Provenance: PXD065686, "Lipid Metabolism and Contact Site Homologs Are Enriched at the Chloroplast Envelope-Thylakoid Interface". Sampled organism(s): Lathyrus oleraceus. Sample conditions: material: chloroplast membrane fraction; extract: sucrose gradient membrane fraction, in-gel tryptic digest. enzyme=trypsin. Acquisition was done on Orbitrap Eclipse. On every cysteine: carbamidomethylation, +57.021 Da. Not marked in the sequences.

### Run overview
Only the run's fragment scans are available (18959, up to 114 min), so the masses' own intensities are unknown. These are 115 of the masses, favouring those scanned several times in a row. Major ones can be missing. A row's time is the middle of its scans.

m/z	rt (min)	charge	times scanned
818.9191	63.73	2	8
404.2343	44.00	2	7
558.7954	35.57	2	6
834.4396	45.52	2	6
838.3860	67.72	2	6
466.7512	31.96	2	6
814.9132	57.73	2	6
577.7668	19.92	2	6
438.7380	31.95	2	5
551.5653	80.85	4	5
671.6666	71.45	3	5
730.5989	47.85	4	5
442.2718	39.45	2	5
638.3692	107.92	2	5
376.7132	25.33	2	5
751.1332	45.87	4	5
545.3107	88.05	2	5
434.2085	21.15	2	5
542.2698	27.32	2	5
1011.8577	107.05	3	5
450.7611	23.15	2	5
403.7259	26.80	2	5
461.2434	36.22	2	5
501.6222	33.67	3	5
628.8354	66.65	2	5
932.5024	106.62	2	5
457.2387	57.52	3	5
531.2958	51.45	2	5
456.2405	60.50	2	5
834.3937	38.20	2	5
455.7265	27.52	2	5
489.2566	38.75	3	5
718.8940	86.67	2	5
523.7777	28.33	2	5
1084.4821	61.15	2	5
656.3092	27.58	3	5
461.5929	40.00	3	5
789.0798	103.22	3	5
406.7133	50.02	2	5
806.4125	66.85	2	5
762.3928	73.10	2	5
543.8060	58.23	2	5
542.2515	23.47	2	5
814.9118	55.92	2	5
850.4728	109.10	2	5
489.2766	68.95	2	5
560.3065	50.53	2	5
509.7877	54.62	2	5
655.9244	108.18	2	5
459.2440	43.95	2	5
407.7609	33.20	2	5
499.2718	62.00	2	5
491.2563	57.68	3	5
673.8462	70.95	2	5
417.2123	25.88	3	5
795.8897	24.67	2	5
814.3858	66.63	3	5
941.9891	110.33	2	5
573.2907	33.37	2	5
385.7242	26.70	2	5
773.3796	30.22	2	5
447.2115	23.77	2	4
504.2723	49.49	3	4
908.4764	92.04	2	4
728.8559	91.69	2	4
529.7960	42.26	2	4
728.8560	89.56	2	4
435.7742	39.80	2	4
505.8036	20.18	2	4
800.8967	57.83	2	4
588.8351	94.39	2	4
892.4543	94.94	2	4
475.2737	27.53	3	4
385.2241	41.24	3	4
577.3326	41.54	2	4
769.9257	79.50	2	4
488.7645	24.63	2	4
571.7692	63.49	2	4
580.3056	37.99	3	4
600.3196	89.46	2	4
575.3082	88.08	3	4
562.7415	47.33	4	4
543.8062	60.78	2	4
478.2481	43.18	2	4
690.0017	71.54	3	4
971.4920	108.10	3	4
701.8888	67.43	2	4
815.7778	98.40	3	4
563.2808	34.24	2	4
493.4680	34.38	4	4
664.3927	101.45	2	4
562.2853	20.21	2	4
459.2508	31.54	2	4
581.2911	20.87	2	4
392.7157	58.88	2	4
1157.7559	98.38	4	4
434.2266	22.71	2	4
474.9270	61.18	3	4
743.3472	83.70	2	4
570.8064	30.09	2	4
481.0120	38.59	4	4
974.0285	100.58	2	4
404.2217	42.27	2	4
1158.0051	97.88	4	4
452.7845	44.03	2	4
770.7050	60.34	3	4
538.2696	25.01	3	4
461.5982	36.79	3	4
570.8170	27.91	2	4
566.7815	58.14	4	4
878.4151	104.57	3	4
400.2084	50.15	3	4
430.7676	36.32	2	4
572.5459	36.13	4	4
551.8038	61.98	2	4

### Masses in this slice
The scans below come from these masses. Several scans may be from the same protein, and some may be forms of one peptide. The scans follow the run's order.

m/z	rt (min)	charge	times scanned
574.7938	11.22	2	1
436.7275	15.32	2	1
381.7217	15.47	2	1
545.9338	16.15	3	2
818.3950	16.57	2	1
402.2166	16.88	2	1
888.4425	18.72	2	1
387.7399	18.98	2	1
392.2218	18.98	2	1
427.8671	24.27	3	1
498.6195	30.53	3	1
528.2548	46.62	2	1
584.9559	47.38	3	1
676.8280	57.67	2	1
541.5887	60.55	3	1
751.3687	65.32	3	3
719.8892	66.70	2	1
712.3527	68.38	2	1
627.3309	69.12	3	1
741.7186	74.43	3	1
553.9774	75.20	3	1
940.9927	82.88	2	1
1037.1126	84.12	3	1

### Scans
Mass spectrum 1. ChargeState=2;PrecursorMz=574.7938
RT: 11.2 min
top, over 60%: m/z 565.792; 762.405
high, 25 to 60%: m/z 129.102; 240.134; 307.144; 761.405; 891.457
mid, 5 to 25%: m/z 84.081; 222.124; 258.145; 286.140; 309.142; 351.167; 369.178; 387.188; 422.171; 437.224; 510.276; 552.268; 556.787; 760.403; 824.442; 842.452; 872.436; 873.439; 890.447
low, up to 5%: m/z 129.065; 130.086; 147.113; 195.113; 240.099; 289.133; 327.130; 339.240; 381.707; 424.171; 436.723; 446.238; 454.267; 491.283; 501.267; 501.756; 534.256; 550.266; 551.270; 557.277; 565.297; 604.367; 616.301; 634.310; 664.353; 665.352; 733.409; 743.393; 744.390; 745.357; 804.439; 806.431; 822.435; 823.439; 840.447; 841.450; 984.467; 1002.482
Plausible peptides:
1. EQSAEISKEK (prob. 99%)
Interpreted peaks:
  84.081 K-NH3 immonium
  129.102 y1-H2O
  130.086 y1-NH3
  147.113 y1
  240.099 b2-H2O
  258.145 y2-H2O
  327.130 b3-H2O
  437.224 b8^2+
  446.238 y8^2+
  491.283 y4
  501.267 y9-H2O^2+
  501.756 y9-NH3^2+
  510.276 y9^2+
  565.792 precursor-H2O^2+
  604.367 y5
  733.409 y6
  804.439 y7
  873.439 b8
  984.467 b9-H2O
  1002.482 b9
Looks chimeric with: EKEPLKDCK (2+), giving y2 307.144, b3 387.188, y3 422.171, y4 550.266, y6 760.403, b7 840.447

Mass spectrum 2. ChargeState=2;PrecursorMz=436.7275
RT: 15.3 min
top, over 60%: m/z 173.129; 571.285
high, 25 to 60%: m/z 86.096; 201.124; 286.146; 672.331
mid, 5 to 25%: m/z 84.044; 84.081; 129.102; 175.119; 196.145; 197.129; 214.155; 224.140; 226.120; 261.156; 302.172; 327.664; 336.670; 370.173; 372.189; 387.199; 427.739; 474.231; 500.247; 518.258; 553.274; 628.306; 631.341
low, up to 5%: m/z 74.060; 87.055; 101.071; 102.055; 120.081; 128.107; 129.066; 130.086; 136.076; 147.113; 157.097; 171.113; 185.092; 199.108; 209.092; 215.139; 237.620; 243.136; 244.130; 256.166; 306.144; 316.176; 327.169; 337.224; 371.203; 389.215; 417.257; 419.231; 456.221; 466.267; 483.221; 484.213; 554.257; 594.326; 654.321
Plausible peptides:
1. SITPSPDR (prob. 99%)
Interpreted peaks:
  74.060 T immonium
  86.096 L/I immonium
  157.097 int. PS-CO
  171.113 int. TP-CO
  173.129 a2
  175.119 y1
  185.092 int. PS
  197.129 int. IT-H2O
  199.108 int. TP
  201.124 b2
  215.139 int. IT
  237.620 y4^2+
  286.146 y5^2+
  302.172 b3
  327.664 y6-H2O^2+
  336.670 y6^2+
  370.173 y3-NH3
  387.199 y3
  456.221 y4-H2O
  474.231 y4
  553.274 y5-H2O
  554.257 y5-NH3
  571.285 y5
  654.321 y6-H2O
  672.331 y6

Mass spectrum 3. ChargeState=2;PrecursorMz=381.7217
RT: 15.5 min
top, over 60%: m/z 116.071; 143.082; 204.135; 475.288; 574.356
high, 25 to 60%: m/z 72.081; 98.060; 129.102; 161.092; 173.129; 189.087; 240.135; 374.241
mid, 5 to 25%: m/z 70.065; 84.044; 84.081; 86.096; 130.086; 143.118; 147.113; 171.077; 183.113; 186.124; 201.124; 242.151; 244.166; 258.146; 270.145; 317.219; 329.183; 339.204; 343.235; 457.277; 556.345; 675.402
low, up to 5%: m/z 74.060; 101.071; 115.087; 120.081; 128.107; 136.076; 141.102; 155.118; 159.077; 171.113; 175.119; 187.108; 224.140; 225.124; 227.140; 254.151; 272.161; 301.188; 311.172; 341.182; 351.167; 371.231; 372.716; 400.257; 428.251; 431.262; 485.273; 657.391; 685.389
Plausible peptides:
1. STVTGLGK (prob. 99%)
Interpreted peaks:
  72.081 V immonium
  74.060 T immonium
  84.081 K-NH3 immonium
  86.096 L/I immonium
  129.102 y1-H2O
  130.086 y1-NH3
  143.118 int. GL-CO
  147.113 y1
  159.077 int. TG
  161.092 a2
  171.077 b2-H2O
  171.113 int. GL
  173.129 int. TV-CO
  183.113 int. TV-H2O
  186.124 y2-H2O
  187.108 y2-NH3
  189.087 b2
  201.124 int. TV
  204.135 y2
  240.135 int. VTG-H2O
  254.151 int. TGL-H2O
  258.146 int. VTG
  270.145 b3-H2O
  272.161 int. TGL
  317.219 y3
  329.183 int. TGLG
  371.231 int. VTGL
  372.716 precursor-H2O^2+
  374.241 y4
  457.277 y5-H2O
  475.288 y5
  556.345 y6-H2O
  574.356 y6
  657.391 y7-H2O
  675.402 y7

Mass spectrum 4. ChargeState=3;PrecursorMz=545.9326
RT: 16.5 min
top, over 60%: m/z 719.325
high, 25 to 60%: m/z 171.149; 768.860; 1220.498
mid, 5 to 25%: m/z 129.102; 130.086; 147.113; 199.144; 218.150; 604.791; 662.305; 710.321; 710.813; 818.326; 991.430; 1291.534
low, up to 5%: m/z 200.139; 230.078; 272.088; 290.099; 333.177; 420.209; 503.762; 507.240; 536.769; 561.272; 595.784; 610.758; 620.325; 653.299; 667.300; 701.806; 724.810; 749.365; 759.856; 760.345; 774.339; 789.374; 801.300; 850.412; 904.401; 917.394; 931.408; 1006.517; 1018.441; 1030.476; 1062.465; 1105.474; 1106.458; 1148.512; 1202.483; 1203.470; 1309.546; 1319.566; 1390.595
Plausible peptides:
1. VVNDSDRTELSSDAK (prob. 99%)
Interpreted peaks:
  129.102 y1-H2O
  130.086 y1-NH3
  147.113 y1
  171.149 a2
  199.144 b2
  200.139 y2-H2O
  218.150 y2
  230.078 int. ND
  272.088 int. SSD-H2O
  290.099 int. SSD
  333.177 y3
  420.209 y4
  503.762 y9^2+
  507.240 y5
  561.272 y10^2+
  595.784 y11-H2O^2+
  604.791 y11^2+
  620.325 y6
  653.299 y12-H2O^2+
  662.305 y12^2+
  710.321 y13-H2O^2+
  710.813 y13-NH3^2+
  719.325 y13^2+
  749.365 y7
  759.856 y14-H2O^2+
  760.345 y14-NH3^2+
  768.860 y14^2+
  850.412 y8
  1006.517 y9

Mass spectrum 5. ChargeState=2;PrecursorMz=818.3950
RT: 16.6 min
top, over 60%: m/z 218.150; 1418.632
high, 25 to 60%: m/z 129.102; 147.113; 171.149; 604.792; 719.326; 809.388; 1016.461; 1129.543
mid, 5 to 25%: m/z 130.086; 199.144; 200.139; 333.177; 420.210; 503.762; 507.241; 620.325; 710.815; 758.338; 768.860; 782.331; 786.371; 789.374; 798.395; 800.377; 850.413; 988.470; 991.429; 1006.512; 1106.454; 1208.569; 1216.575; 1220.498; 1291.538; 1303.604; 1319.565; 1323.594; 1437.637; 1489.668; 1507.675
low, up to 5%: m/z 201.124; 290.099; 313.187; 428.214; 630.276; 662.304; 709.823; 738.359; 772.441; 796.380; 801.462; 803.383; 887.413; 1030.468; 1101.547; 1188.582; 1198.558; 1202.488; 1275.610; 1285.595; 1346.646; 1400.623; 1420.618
Same neutral mass as scan 4, in a different charge state and at about the same time. Recurring here: that scan's y6, y8, y9, y9^2+, y11^2+, y12^2+, y13^2+ and y14^2+.
Plausible peptides:
1. VVNDSDRTELSSDAK (prob. 99%)
Interpreted peaks:
  129.102 y1-H2O
  130.086 y1-NH3
  147.113 y1
  171.149 a2
  199.144 b2
  200.139 y2-H2O
  201.124 y2-NH3
  218.150 y2
  290.099 int. SSD
  313.187 b3
  333.177 y3
  420.210 y4
  428.214 b4
  503.762 y9^2+
  507.241 y5
  604.792 y11^2+
  620.325 y6
  630.276 b6
  662.304 y12^2+
  709.823 b13^2+
  710.815 y13-NH3^2+
  719.326 y13^2+
  768.860 y14^2+
  786.371 b7
  809.388 precursor-H2O^2+
  850.413 y8
  887.413 b8
  988.470 a9
  1006.512 y9
  1016.461 b9
  1101.547 a10
  1129.543 b10
  1188.582 a11
  1198.558 b11-H2O
  1208.569 y11
  1216.575 b11
  1275.610 a12
  1285.595 b12-H2O
  1303.604 b12
  1323.594 y12
  1400.623 b13-H2O
  1418.632 b13
  1420.618 y13-NH3
  1437.637 y13
  1489.668 b14

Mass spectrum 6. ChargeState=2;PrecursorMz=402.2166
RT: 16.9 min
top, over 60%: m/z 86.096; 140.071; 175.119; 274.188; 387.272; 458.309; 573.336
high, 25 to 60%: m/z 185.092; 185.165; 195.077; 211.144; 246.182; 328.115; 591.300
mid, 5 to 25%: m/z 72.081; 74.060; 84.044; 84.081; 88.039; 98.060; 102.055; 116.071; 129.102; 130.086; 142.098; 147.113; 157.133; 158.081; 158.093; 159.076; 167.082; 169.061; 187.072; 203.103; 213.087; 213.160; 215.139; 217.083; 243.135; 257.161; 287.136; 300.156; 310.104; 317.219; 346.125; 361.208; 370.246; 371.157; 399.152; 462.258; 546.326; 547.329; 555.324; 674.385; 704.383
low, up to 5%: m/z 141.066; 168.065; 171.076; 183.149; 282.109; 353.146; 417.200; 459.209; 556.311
Plausible peptides:
1. ETDALVR (prob. 99%)
Interpreted peaks:
  72.081 V immonium
  74.060 T immonium
  84.044 E-H2O immonium
  86.096 L/I immonium
  88.039 D immonium
  102.055 a1
  158.093 y1-NH3
  159.076 int. DA-CO
  175.119 y1
  187.072 int. DA
  203.103 a2
  213.087 b2-H2O
  217.083 int. TD
  257.161 y2-NH3
  274.188 y2
  300.156 int. DAL
  328.115 b3-H2O
  346.125 b3
  370.246 y3-NH3
  387.272 y3
  399.152 b4-H2O
  458.309 y4
  555.324 y5-H2O
  556.311 y5-NH3
  573.336 y5
  674.385 y6
Looks chimeric with: VIETDVK (2+), giving y1 147.113, b2 213.160, y2 246.182, y3 361.208, y4 462.258, y5 591.300, y6 704.383

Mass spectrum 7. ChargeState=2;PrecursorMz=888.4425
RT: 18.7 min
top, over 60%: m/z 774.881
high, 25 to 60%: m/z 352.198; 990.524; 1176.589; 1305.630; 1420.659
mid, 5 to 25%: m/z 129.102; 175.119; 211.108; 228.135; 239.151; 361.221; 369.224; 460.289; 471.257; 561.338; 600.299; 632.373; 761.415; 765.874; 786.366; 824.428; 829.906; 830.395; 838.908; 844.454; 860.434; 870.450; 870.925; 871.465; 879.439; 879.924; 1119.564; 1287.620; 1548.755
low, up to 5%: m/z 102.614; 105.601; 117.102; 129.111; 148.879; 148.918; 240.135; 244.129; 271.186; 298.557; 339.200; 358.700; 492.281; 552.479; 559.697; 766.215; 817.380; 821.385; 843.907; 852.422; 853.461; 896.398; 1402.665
Plausible peptides:
1. VQKDEGETQEATVSVR (prob. 99%)
Interpreted peaks:
  175.119 y1
  211.108 b2-NH3
  228.135 b2
  244.129 int. KD
  339.200 b3-NH3
  361.221 y3
  460.289 y4
  471.257 b4
  561.338 y5
  600.299 b5
  632.373 y6
  761.415 y7
  765.874 y14-H2O^2+
  774.881 y14^2+
  786.366 b7
  829.906 y15-H2O^2+
  830.395 y15-NH3^2+
  838.908 y15^2+
  871.465 y8-H2O
  879.439 precursor-H2O^2+
  879.924 precursor-NH3^2+
  990.524 y9
  1119.564 y10
  1176.589 y11
  1287.620 y12-H2O
  1305.630 y12
  1420.659 y13
  1548.755 y14

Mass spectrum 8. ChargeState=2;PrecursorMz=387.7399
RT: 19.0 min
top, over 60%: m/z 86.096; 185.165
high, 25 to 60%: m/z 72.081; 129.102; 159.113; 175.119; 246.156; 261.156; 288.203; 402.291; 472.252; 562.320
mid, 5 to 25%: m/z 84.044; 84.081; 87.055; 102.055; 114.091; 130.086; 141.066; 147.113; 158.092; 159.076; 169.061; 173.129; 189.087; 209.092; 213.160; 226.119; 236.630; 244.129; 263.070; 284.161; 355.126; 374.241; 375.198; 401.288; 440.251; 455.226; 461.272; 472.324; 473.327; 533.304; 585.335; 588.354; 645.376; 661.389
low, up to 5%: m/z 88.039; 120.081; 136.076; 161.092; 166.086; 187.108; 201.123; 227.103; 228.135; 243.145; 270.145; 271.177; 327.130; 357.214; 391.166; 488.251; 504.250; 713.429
Plausible peptides:
1. LVTSLNK (prob. 99%)
Interpreted peaks:
  72.081 V immonium
  84.081 K-NH3 immonium
  86.096 L/I immonium
  87.055 N immonium
  129.102 y1-H2O
  130.086 y1-NH3
  147.113 y1
  185.165 a2
  213.160 b2
  243.145 y2-H2O
  244.129 y2-NH3
  261.156 y2
  357.214 y3-NH3
  374.241 y3
  461.272 y4
  562.320 y5
  661.389 y6
Looks chimeric with: SVM[+15.9949]DKLPEAR (3+), giving y1 175.119, b2 187.108, y2 246.156, y3 375.198, y4 472.252, y5 585.335, y6 713.429

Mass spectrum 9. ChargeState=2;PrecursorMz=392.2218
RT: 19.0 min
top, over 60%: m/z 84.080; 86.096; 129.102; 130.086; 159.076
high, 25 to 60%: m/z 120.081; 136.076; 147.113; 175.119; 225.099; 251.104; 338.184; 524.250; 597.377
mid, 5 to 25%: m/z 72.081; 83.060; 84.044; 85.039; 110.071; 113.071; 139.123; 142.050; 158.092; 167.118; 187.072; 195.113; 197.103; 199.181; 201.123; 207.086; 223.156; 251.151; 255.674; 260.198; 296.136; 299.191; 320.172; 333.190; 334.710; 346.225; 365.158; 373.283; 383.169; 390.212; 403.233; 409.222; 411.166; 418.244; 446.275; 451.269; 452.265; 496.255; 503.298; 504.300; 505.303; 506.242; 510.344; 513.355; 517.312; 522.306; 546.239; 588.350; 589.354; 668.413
Plausible peptides:
1. SHADLIK (prob. 95%)
Interpreted peaks:
  84.080 K-NH3 immonium
  86.096 L/I immonium
  110.071 H immonium
  129.102 y1-H2O
  130.086 y1-NH3
  147.113 y1
  197.103 a2
  207.086 b2-H2O
  225.099 b2
  260.198 y2
  296.136 b3
  373.283 y3
  383.169 a4
  411.166 b4
  496.255 a5
  506.242 b5-H2O
  524.250 b5
Looks chimeric with: KEQCLALGTR (3+), giving y1 175.119, y3 333.190, y4 446.275, y5 517.312, b4 546.239

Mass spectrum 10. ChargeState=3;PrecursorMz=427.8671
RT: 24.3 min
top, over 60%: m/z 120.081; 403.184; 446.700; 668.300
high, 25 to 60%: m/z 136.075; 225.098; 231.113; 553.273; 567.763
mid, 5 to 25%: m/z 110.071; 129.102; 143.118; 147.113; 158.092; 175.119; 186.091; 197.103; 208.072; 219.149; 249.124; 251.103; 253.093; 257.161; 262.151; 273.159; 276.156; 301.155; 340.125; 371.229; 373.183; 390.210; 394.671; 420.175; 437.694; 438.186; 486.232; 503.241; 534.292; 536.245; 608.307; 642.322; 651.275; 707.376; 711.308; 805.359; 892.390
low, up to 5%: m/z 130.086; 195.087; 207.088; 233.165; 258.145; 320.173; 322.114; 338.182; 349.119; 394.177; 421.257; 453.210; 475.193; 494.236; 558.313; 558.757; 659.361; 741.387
Plausible peptides:
1. EFLSHDYQSR (prob. 99%)
Interpreted peaks:
  110.071 H immonium
  120.081 F immonium
  136.075 Y immonium
  158.092 y1-NH3
  175.119 y1
  197.103 int. SH-CO
  207.088 int. SH-H2O
  225.098 int. SH
  249.124 a2
  253.093 int. HD
  262.151 y2
  320.173 int. LSH-H2O
  322.114 int. SHD-H2O
  338.182 int. LSH
  340.125 int. SHD
  373.183 y3-NH3
  394.177 y6-H2O^2+
  394.671 y6-NH3^2+
  403.184 y6^2+
  437.694 b7-H2O^2+
  438.186 y7-NH3^2+
  446.700 b7^2+
  453.210 int. LSHD
  494.236 y8-H2O^2+
  503.241 y8^2+
  536.245 y4-NH3
  553.273 y4
  651.275 y5-NH3
  668.300 y5
  711.308 b6-H2O
  805.359 y6
  892.390 b7

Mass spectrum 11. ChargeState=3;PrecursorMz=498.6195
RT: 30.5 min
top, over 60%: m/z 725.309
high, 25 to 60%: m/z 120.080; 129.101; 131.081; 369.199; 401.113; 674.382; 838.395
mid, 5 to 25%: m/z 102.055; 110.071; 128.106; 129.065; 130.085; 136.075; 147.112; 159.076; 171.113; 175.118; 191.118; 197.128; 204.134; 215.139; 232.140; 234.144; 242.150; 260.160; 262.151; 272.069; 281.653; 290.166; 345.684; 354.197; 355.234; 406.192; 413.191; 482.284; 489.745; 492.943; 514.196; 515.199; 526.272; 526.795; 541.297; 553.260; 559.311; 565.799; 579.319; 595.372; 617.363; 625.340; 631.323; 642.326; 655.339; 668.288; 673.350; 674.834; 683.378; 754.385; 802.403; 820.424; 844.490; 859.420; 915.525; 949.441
Plausible peptides:
1. KALEHAGLGGVNLSK (prob. 99%)
Interpreted peaks:
  102.055 E immonium
  110.071 H immonium
  129.101 y1-H2O
  130.085 y1-NH3
  147.112 y1
  234.144 y2
  242.150 int. AGL
  281.653 b5-NH3^2+
  290.166 b5^2+
  345.684 b7-NH3^2+
  354.197 b7^2+
  492.943 precursor-NH3^3+
  526.795 y11^2+
  565.799 b12-NH3^2+
  579.319 b5
  617.363 y6
  674.382 y7
  683.378 y14^2+
  844.490 y9
  915.525 y10

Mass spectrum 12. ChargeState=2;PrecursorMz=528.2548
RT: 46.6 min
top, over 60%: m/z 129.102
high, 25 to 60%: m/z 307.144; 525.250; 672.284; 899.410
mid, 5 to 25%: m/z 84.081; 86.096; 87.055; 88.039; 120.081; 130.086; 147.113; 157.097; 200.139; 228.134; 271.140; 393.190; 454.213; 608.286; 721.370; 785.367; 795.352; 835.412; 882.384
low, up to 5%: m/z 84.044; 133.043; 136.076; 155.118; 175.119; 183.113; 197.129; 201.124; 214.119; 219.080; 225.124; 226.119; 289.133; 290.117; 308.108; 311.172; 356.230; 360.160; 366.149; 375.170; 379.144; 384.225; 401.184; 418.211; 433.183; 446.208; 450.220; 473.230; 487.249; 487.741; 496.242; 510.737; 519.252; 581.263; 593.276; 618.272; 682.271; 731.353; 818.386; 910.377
Plausible peptides:
1. GVNIM[+15.9949]AFCK (prob. 99%)
Interpreted peaks:
  84.081 K-NH3 immonium
  86.096 L/I immonium
  87.055 N immonium
  120.081 F immonium
  129.102 a2
  130.086 y1-NH3
  133.043 C(cam) immonium
  147.113 y1
  157.097 b2
  200.139 int. NI-CO
  214.119 int. VN
  219.080 int. M[+15.9949]A
  228.134 int. NI
  271.140 b3
  289.133 y2-H2O
  290.117 y2-NH3
  307.144 y2
  308.108 int. FC
  356.230 a4
  366.149 int. M[+15.9949]AF
  375.170 int. NIM[+15.9949]
  379.144 int. AFC
  384.225 b4
  393.190 y6^2+
  446.208 int. NIM[+15.9949]A
  454.213 y3
  519.252 precursor-H2O^2+
  525.250 y4
  608.286 y5-CH4SO
  672.284 y5
  721.370 y6-CH4SO
  731.353 b7-H2O
  785.367 y6
  835.412 y7-CH4SO
  882.384 y7-NH3
  899.410 y7

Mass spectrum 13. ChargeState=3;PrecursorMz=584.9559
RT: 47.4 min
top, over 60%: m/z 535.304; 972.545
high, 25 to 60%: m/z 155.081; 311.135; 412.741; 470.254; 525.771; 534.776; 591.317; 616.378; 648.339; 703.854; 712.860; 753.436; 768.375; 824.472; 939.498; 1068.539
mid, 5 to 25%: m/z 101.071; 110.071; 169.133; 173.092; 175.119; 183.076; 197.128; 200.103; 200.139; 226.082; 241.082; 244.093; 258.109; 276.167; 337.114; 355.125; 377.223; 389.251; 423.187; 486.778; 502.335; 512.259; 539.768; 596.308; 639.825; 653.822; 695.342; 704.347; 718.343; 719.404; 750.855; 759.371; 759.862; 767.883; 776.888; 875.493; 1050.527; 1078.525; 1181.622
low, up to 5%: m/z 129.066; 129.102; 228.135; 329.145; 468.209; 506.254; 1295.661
Plausible peptides:
1. EAQENIEDAHNLITR (prob. 99%)
Interpreted peaks:
  101.071 Q immonium
  110.071 H immonium
  173.092 a2
  175.119 y1
  183.076 b2-H2O
  200.103 int. AQ
  200.139 int. NI-CO
  226.082 int. EN-H2O
  228.135 int. NI
  244.093 int. EN
  258.109 int. QE
  276.167 y2
  311.135 b3-H2O
  329.145 b3
  377.223 y6^2+
  389.251 y3
  412.741 y7^2+
  470.254 y8^2+
  502.335 y4
  525.771 y9-H2O^2+
  534.776 y9^2+
  591.317 y10^2+
  616.378 y5
  639.825 y11-NH3^2+
  648.339 y11^2+
  703.854 y12-H2O^2+
  704.347 y12-NH3^2+
  712.860 y12^2+
  753.436 y6
  767.883 y13-H2O^2+
  768.375 y13-NH3^2+
  776.888 y13^2+
  824.472 y7
  939.498 y8
  1050.527 y9-H2O
  1068.539 y9
  1181.622 y10
  1295.661 y11

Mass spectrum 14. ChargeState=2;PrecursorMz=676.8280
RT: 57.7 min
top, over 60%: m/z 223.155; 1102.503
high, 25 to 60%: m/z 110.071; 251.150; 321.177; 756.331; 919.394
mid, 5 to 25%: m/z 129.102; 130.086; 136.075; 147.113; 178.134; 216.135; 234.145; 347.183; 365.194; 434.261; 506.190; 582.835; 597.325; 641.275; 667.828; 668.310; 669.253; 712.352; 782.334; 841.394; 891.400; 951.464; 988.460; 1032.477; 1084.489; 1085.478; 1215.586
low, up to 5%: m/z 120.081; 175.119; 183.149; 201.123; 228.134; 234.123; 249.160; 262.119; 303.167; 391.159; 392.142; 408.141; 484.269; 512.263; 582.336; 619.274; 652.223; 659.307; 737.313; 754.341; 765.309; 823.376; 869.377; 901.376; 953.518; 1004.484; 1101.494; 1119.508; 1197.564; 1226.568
Plausible peptides:
1. HINFEDYISSK (prob. 99%)
Interpreted peaks:
  110.071 H immonium
  120.081 F immonium
  129.102 y1-H2O
  130.086 y1-NH3
  136.075 Y immonium
  147.113 y1
  201.123 int. IS
  216.135 y2-H2O
  223.155 a2
  228.134 int. IN
  234.123 int. NF-CO
  234.145 y2
  251.150 b2
  262.119 int. NF
  303.167 y3-H2O
  321.177 y3
  347.183 b3-H2O
  365.194 b3
  391.159 int. NFE
  392.142 int. FED
  408.141 int. EDY
  434.261 y4
  484.269 a4
  506.190 int. NFED
  512.263 b4
  597.325 y5
  667.828 precursor-H2O^2+
  668.310 precursor-NH3^2+
  712.352 y6
  756.331 b6
  823.376 y7-H2O
  841.394 y7
  891.400 a7
  901.376 b7-H2O
  919.394 b7
  988.460 y8
  1004.484 a8
  1032.477 b8
  1084.489 y9-H2O
  1085.478 y9-NH3
  1101.494 b9-H2O
  1102.503 y9
  1119.508 b9
  1215.586 y10

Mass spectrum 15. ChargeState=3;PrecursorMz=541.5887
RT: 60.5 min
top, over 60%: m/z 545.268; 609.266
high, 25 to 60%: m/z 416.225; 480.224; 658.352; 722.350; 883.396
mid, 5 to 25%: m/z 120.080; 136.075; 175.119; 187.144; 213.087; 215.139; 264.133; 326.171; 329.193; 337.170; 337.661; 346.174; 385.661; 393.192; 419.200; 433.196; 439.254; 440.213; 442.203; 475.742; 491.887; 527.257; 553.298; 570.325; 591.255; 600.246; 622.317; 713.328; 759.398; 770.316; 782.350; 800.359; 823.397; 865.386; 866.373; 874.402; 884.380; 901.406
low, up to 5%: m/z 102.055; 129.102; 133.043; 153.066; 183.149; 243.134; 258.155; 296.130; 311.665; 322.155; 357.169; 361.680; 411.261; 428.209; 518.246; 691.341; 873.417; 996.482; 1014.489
Plausible peptides:
1. LPDLNCSTIESAM[+15.9949]R (prob. 95%)
Interpreted peaks:
  102.055 E immonium
  133.043 C(cam) immonium
  153.066 y2-NH3^2+
  175.119 y1
  183.149 a2
  187.144 int. TI-CO
  213.087 int. PD
  215.139 int. TI
  243.134 int. IE
  258.155 y2-CH4SO
  296.130 y5-H2O^2+
  322.155 y2
  326.171 b3
  329.193 y3-CH4SO
  361.680 y6^2+
  393.192 y3
  411.261 a4
  416.225 y4-CH4SO
  439.254 b4
  440.213 int. PDLN
  480.224 y4
  545.268 y5-CH4SO
  553.298 b5
  591.255 y5-H2O
  600.246 int. PDLNC
  609.266 y5
  658.352 y6-CH4SO
  713.328 b6
  722.350 y6
  759.398 y7-CH4SO
  782.350 b7-H2O
  800.359 b7
  823.397 y7
  873.417 a8
  883.396 b8-H2O
  884.380 b8-NH3
  901.406 b8
  996.482 b9-H2O
  1014.489 b9

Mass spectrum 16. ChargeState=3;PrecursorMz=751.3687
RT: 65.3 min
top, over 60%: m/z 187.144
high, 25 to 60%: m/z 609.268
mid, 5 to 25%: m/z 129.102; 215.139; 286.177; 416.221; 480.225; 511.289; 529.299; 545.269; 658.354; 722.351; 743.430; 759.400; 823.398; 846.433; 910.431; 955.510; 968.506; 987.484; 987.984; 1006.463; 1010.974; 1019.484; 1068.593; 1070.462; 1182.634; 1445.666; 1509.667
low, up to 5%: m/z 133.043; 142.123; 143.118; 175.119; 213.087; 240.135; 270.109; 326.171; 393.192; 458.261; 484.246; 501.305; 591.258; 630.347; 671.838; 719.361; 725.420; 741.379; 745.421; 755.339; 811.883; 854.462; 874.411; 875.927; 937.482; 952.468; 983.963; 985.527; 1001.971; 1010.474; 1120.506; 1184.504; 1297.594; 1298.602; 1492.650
Against scan 15, the neutral mass is about 629.34 Da heavier. Recurring here: scan 15's y1, y3, y4, y5, y6 and y7. Moved by the same mass: that scan's b3 to 955.510 (b9 here), b4 to 1068.593 (b10 here), b5 to 1182.634 (b11 here).
Plausible peptides:
1. TIASEKLPDLNCSTIESAM[+15.9949]R (prob. 99%)
Interpreted peaks:
  133.043 C(cam) immonium
  175.119 y1
  187.144 a2
  213.087 int. PD
  215.139 b2
  286.177 b3
  326.171 int. LPD
  393.192 y3
  458.261 int. SEKL
  480.225 y4
  484.246 b5-H2O
  545.269 y5-CH4SO
  591.258 y5-H2O
  609.268 y5
  630.347 b6
  658.354 y6-CH4SO
  671.838 b12^2+
  722.351 y6
  725.420 b7-H2O
  743.430 b7
  755.339 y13^2+
  759.400 y7-CH4SO
  811.883 y14^2+
  823.398 y7
  846.433 y8-CH4SO
  875.927 y15^2+
  910.431 y8
  955.510 b9
  983.963 y17^2+
  987.484 y18-CH4SO^2+
  987.984 y18-CH4SO^2+ isotope
  1006.463 y9-CH4SO
  1010.474 y18-H2O^2+
  1010.974 y18-NH3^2+
  1019.484 y18^2+
  1068.593 b10
  1070.462 y9
  1120.506 y10-CH4SO
  1182.634 b11
  1184.504 y10
  1297.594 y11
  1298.602 y11 isotope
  1445.666 y13-CH4SO
  1492.650 y13-NH3
  1509.667 y13

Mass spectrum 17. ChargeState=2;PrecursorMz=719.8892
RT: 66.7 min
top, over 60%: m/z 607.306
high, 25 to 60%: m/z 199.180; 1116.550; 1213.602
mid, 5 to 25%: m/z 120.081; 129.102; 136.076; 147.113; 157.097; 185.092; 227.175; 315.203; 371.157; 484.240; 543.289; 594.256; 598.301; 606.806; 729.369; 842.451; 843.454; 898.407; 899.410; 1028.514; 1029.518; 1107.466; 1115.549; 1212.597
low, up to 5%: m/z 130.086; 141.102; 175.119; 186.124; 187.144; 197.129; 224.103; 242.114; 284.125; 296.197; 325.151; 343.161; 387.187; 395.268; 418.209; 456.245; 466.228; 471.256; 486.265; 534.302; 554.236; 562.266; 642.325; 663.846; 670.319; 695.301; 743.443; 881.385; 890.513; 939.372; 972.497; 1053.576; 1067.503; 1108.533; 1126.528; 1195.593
Plausible peptides:
1. IIPSGELWGGNPAK (prob. 99%)
Interpreted peaks:
  129.102 y1-H2O
  130.086 y1-NH3
  147.113 y1
  199.180 a2
  224.103 int. PSG-H2O
  227.175 b2
  242.114 int. PSG
  315.203 y3
  371.157 int. PSGE
  387.187 int. SGEL
  484.240 int. PSGEL
  486.265 y5
  543.289 y6
  606.806 y12^2+
  670.319 int. PSGELW
  729.369 y7
  842.451 y8
  1028.514 y10
  1115.549 y11
  1212.597 y12

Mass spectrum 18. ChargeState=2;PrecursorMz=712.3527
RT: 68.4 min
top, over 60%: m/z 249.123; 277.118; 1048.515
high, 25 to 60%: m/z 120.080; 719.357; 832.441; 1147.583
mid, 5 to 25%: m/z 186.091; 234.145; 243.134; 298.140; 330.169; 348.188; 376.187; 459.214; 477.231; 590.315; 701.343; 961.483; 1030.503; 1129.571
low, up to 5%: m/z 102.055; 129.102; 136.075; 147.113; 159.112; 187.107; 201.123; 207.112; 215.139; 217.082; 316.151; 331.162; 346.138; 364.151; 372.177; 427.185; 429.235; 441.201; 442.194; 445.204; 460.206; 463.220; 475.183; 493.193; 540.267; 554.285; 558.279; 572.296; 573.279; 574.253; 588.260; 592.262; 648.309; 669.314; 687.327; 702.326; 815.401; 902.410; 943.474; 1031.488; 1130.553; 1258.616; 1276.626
Plausible peptides:
1. FEVSELEIENSK (prob. 99%)
Interpreted peaks:
  102.055 E immonium
  120.080 F immonium
  129.102 y1-H2O
  147.113 y1
  159.112 int. VS-CO
  187.107 int. VS
  215.139 int. EL-CO
  217.082 int. SE
  234.145 y2
  243.134 int. EL
  249.123 a2
  277.118 b2
  298.140 int. EVS-H2O
  316.151 int. EVS
  330.169 int. SEL
  331.162 y3-NH3
  348.188 y3
  372.177 int. ELE
  376.187 b3
  429.235 int. VSEL
  445.204 b4-H2O
  460.206 y4-NH3
  463.220 b4
  477.231 y4
  574.253 b5-H2O
  590.315 y5
  592.262 b5
  701.343 y6-H2O
  702.326 y6-NH3
  719.357 y6
  832.441 y7
  943.474 y8-H2O
  961.483 y8
  1030.503 y9-H2O
  1031.488 y9-NH3
  1048.515 y9
  1129.571 y10-H2O
  1130.553 y10-NH3
  1147.583 y10
  1258.616 y11-H2O
  1276.626 y11

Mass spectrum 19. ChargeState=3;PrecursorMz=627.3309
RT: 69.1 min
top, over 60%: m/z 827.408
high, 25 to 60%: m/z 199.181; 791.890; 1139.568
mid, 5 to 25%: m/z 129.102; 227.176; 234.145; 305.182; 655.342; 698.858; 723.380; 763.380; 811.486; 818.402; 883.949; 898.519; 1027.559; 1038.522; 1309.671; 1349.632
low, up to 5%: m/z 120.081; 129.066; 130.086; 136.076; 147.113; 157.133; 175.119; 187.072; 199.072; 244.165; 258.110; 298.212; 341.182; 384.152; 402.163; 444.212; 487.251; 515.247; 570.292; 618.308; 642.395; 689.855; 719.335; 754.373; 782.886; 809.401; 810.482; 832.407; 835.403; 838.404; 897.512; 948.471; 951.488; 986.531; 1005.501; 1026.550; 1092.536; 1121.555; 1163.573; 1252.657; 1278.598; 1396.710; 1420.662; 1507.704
Plausible peptides:
1. LLAGESGITSIDRFDASK (prob. 99%)
Interpreted peaks:
  120.081 F immonium
  129.066 int. AG
  129.102 y1-H2O
  130.086 y1-NH3
  147.113 y1
  187.072 int. GE
  199.181 a2
  227.176 b2
  234.145 y2
  258.110 int. AGE
  298.212 b3
  305.182 y3
  570.292 y10^2+
  655.342 y12^2+
  689.855 y13-H2O^2+
  698.858 y13^2+
  723.380 y6
  754.373 y14-H2O^2+
  763.380 y14^2+
  782.886 y15-H2O^2+
  791.890 y15^2+
  818.402 y16-H2O^2+
  827.408 y16^2+
  838.404 y7
  883.949 y17^2+
  951.488 y8
  1038.522 y9
  1121.555 y10-H2O
  1139.568 y10
  1252.657 y11
  1309.671 y12
  1396.710 y13

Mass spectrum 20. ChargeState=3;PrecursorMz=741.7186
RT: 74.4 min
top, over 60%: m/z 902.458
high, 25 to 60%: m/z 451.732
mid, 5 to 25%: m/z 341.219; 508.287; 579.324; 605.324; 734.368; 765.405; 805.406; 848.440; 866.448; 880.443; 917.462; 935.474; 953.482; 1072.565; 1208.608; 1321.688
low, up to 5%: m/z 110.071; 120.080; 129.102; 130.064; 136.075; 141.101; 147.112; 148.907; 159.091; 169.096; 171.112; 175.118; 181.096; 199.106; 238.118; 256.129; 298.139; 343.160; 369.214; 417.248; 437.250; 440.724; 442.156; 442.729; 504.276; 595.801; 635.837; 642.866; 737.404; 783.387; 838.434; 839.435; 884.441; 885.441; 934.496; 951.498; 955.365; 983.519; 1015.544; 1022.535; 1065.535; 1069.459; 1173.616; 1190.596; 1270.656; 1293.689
Plausible peptides:
1. SVLHAAWTSPTGLPAETSIER (prob. 99%)
Interpreted peaks:
  110.071 H immonium
  159.091 W immonium
  169.096 b2-H2O
  171.112 int. GL
  175.118 y1
  181.096 int. PT-H2O
  199.106 int. PT
  238.118 int. PTG-H2O
  256.129 int. PTG
  298.139 int. PAE
  343.160 int. SPTG
  369.214 int. PTGL
  417.248 y3
  437.250 b4
  442.729 y8-H2O^2+
  451.732 y8^2+
  504.276 y4
  508.287 b5
  579.324 b6
  595.801 b12-H2O^2+
  605.324 y5
  635.837 y12^2+
  734.368 y6
  737.404 a7
  765.405 b7
  805.406 y7
  848.440 b8-H2O
  866.448 b8
  884.441 y8-H2O
  885.441 y8-NH3
  902.458 y8
  935.474 b9-H2O
  951.498 b19-H2O^2+
  953.482 b9
  1015.544 y9
  1072.565 y10
  1173.616 y11
  1190.596 b12-H2O
  1208.608 b12
  1270.656 y12
  1293.689 a13
  1321.688 b13

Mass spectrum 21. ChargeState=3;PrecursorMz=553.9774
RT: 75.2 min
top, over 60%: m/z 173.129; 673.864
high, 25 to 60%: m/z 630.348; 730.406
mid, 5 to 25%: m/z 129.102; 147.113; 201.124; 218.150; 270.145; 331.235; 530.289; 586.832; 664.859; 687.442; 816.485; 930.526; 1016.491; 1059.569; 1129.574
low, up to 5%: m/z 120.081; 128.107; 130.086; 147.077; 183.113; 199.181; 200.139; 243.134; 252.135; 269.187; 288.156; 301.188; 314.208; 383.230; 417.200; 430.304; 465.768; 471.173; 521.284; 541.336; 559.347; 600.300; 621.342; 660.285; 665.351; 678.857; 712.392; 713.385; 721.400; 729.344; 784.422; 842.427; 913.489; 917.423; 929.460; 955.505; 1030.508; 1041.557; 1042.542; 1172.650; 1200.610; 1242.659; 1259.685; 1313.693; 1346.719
Plausible peptides:
1. SLISSLENEKEVLAK (prob. 99%)
Interpreted peaks:
  129.102 y1-H2O
  130.086 y1-NH3
  147.113 y1
  173.129 a2
  183.113 b2-H2O
  200.139 y2-H2O
  201.124 b2
  218.150 y2
  243.134 int. LE
  270.145 int. ISS-H2O
  288.156 int. ISS
  314.208 b3
  331.235 y3
  383.230 b4-H2O
  417.200 int. SSLE
  430.304 y4
  465.768 y8^2+
  521.284 y9-H2O^2+
  530.289 y9^2+
  541.336 y5-H2O
  559.347 y5
  586.832 y10^2+
  621.342 y11-H2O^2+
  630.348 y11^2+
  664.859 y12-H2O^2+
  665.351 b12^2+
  673.864 y12^2+
  687.442 y6
  712.392 b7-H2O
  713.385 b13-NH3^2+
  721.400 y13-H2O^2+
  730.406 b7
  816.485 y7
  930.526 y8
  1041.557 y9-H2O
  1042.542 y9-NH3
  1059.569 y9
  1172.650 y10
  1242.659 y11-NH3
  1259.685 y11
  1346.719 y12

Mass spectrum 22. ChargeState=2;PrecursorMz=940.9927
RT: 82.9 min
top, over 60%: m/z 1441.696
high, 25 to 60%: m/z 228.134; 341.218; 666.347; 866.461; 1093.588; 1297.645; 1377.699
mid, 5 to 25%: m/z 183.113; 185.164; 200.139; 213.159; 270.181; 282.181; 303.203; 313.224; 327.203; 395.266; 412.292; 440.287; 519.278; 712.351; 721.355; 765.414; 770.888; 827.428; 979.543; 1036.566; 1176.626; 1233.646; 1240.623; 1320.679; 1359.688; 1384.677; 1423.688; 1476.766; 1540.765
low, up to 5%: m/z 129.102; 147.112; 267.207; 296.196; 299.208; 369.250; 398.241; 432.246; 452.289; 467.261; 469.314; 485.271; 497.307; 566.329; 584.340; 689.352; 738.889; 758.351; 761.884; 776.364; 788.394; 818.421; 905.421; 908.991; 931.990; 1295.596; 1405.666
Plausible peptides:
1. AGVLVGSGM[+15.9949]GGLTVFSEGVK (prob. 99%)
Interpreted peaks:
  129.102 y1-H2O
  147.112 y1
  185.164 int. VL-CO
  200.139 a3
  213.159 int. VL
  228.134 b3
  270.181 int. GVL
  303.203 y3
  313.224 a4
  341.218 b4
  369.250 int. GVLV
  412.292 a5
  432.246 y4
  440.287 b5
  469.314 a6
  497.307 b6
  519.278 y5
  566.329 b7-H2O
  584.340 b7
  666.347 y6
  689.352 y15-CH4SO^2+
  712.351 y15-H2O^2+
  721.355 y15^2+
  738.889 y16-CH4SO^2+
  761.884 y16-H2O^2+
  765.414 y7
  770.888 y16^2+
  788.394 b9
  818.421 y17-H2O^2+
  827.428 y17^2+
  866.461 y8
  908.991 precursor-CH4SO^2+
  931.990 precursor-H2O^2+
  979.543 y9
  1036.566 y10
  1093.588 y11
  1176.626 y12-CH4SO
  1233.646 y13-CH4SO
  1240.623 y12
  1297.645 y13
  1320.679 y14-CH4SO
  1377.699 y15-CH4SO
  1384.677 y14
  1423.688 y15-H2O
  1441.696 y15
  1476.766 y16-CH4SO
  1540.765 y16

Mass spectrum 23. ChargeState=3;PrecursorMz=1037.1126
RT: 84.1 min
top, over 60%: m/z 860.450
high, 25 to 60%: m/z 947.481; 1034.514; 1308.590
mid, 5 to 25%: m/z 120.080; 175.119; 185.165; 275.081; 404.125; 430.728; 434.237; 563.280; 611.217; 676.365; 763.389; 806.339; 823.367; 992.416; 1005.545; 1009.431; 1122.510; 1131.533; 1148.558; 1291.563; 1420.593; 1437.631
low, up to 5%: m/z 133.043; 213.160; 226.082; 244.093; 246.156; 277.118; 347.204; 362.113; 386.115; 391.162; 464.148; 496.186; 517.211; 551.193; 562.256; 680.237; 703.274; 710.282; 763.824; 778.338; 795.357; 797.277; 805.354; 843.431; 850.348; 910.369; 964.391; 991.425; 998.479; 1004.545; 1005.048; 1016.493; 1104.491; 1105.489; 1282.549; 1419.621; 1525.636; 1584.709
Plausible peptides:
1. IVDSM[+15.9949]NFGELCNEFECNSSPSIESTAR (prob. 99%)
Interpreted peaks:
  120.080 F immonium
  133.043 C(cam) immonium
  175.119 y1
  185.165 a2
  213.160 b2
  226.082 int. NE-H2O
  244.093 int. NE
  246.156 y2
  275.081 int. CN
  277.118 int. EF
  347.204 y3
  362.113 int. CNS
  386.115 int. CNE-H2O
  391.162 int. NEF
  404.125 int. CNE
  430.728 y8^2+
  434.237 y4
  464.148 int. DSM[+15.9949]N
  496.186 int. SM[+15.9949]NF
  517.211 int. ELCN
  551.193 int. CNEF
  562.256 b5
  563.280 y5
  676.365 y6
  763.389 y7
  805.354 b7-H2O
  806.339 b7-NH3
  823.367 b7
  843.431 y8-NH3
  860.450 y8
  947.481 y9
  991.425 b9-H2O
  1009.431 b9
  1034.514 y10
  1105.489 b10-NH3
  1122.510 b10
  1131.533 y11-NH3
  1148.558 y11
  1282.549 b11
  1291.563 y12-NH3
  1308.590 y12
  1419.621 y13-H2O
  1420.593 y13-NH3
  1437.631 y13
  1525.636 b13
  1584.709 y14

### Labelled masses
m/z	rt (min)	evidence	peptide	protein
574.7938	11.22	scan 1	EQSAEISKEK	TOC64
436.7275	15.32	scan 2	SITPSPDR	Gamma carbonic anhydrase-like 2 (A0A9D4VIZ5)
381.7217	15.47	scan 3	STVTGLGK	MAR-binding filament-like protein 1-1 (A0A9D4ZZZ5)
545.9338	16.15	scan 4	VVNDSDRTELSSDAK	AT1G65230-like protein (A0A9D4XWK2)
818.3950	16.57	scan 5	VVNDSDRTELSSDAK	AT1G65230-like protein (A0A9D4XWK2)
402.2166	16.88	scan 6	ETDALVR	CAAX prenyl protease 2/Lysostaphin resistance protein A-like domain-containing protein (A0A9D4XGP5)
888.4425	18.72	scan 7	VQKDEGETQEATVSVR	MAR-binding filament-like protein 1-1 (A0A9D4ZZZ5)
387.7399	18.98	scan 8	LVTSLNK	MAR-binding filament-like protein 1-1 (A0A9D4ZZZ5)
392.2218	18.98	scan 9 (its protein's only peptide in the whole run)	SHADLIK	PGG domain-containing protein (A0A9D4Y7H9) (rests on one peptide)
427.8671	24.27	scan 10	EFLSHDYQSR	TOC64
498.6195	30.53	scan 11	KALEHAGLGGVNLSK	3-oxoacyl-[acyl-carrier-protein] synthase I, chloroplastic (A0A9D4VL38)
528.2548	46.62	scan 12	GVNIM[+15.9949]AFCK	Large ribosomal subunit protein uL11c (A0A9D5AIF5)
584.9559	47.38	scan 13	EAQENIEDAHNLITR	MAR-binding filament-like protein 1-1 (A0A9D4ZZZ5)
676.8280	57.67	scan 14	HINFEDYISSK	TOC64
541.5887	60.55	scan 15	LPDLNCSTIESAM[+15.9949]R	Large ribosomal subunit protein uL11c (A0A9D5AIF5)
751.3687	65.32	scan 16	TIASEKLPDLNCSTIESAM[+15.9949]R	Large ribosomal subunit protein uL11c (A0A9D5AIF5)
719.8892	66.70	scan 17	IIPSGELWGGNPAK	Gamma carbonic anhydrase-like 2 (A0A9D4VIZ5)
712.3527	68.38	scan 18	FEVSELEIENSK	TOC64
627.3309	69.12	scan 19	LLAGESGITSIDRFDASK	3-oxoacyl-[acyl-carrier-protein] synthase I, chloroplastic (A0A9D4VL38)
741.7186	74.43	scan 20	SVLHAAWTSPTGLPAETSIER	Gamma carbonic anhydrase-like 2 (A0A9D4VIZ5)
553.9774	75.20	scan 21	SLISSLENEKEVLAK	MAR-binding filament-like protein 1-1 (A0A9D4ZZZ5)
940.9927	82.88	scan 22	AGVLVGSGM[+15.9949]GGLTVFSEGVK	3-oxoacyl-[acyl-carrier-protein] synthase I, chloroplastic (A0A9D4VL38)
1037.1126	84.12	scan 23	IVDSM[+15.9949]NFGELCNEFECNSSPSIESTAR	AT1G65230-like protein (A0A9D4XWK2)

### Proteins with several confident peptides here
- Scans 1, 10, 14 and 18: 4 peptides of Translocon at the outer membrane of chloroplasts 64 (TOC64, Q9MUK5). These scans cover residues 272-282, 345-356, 392-401 and 474-483 of its 593 residues.
- Scans 2, 17 and 20: 3 peptides of Gamma carbonic anhydrase-like 2 (KIW84_070965, A0A9D4VIZ5). These scans cover residues 41-48, 118-138 and 188-201 of its 253 residues.
- Scans 3, 7, 8, 13 and 21: 5 peptides of MAR-binding filament-like protein 1-1 (KIW84_074473, A0A9D4ZZZ5). These scans cover residues 309-316, 661-667, 716-730, 741-755 and 803-818 of its 829 residues.
- Scans 4, 5 and 23: 2 peptides of AT1G65230-like protein (KIW84_033412, A0A9D4XWK2). These scans cover residues 82-96 and 107-133 of its 336 residues.
- Scans 11, 19 and 22: 3 peptides of 3-oxoacyl-[acyl-carrier-protein] synthase I, chloroplastic (KIW84_072307, A0A9D4VL38). These scans cover residues 101-118, 157-171 and 177-196 of its 489 residues.
- Scans 12, 15 and 16: 3 peptides of Large ribosomal subunit protein uL11c (KIW84_053169, A0A9D5AIF5). These scans cover residues 102-110 and 177-196 of its 222 residues.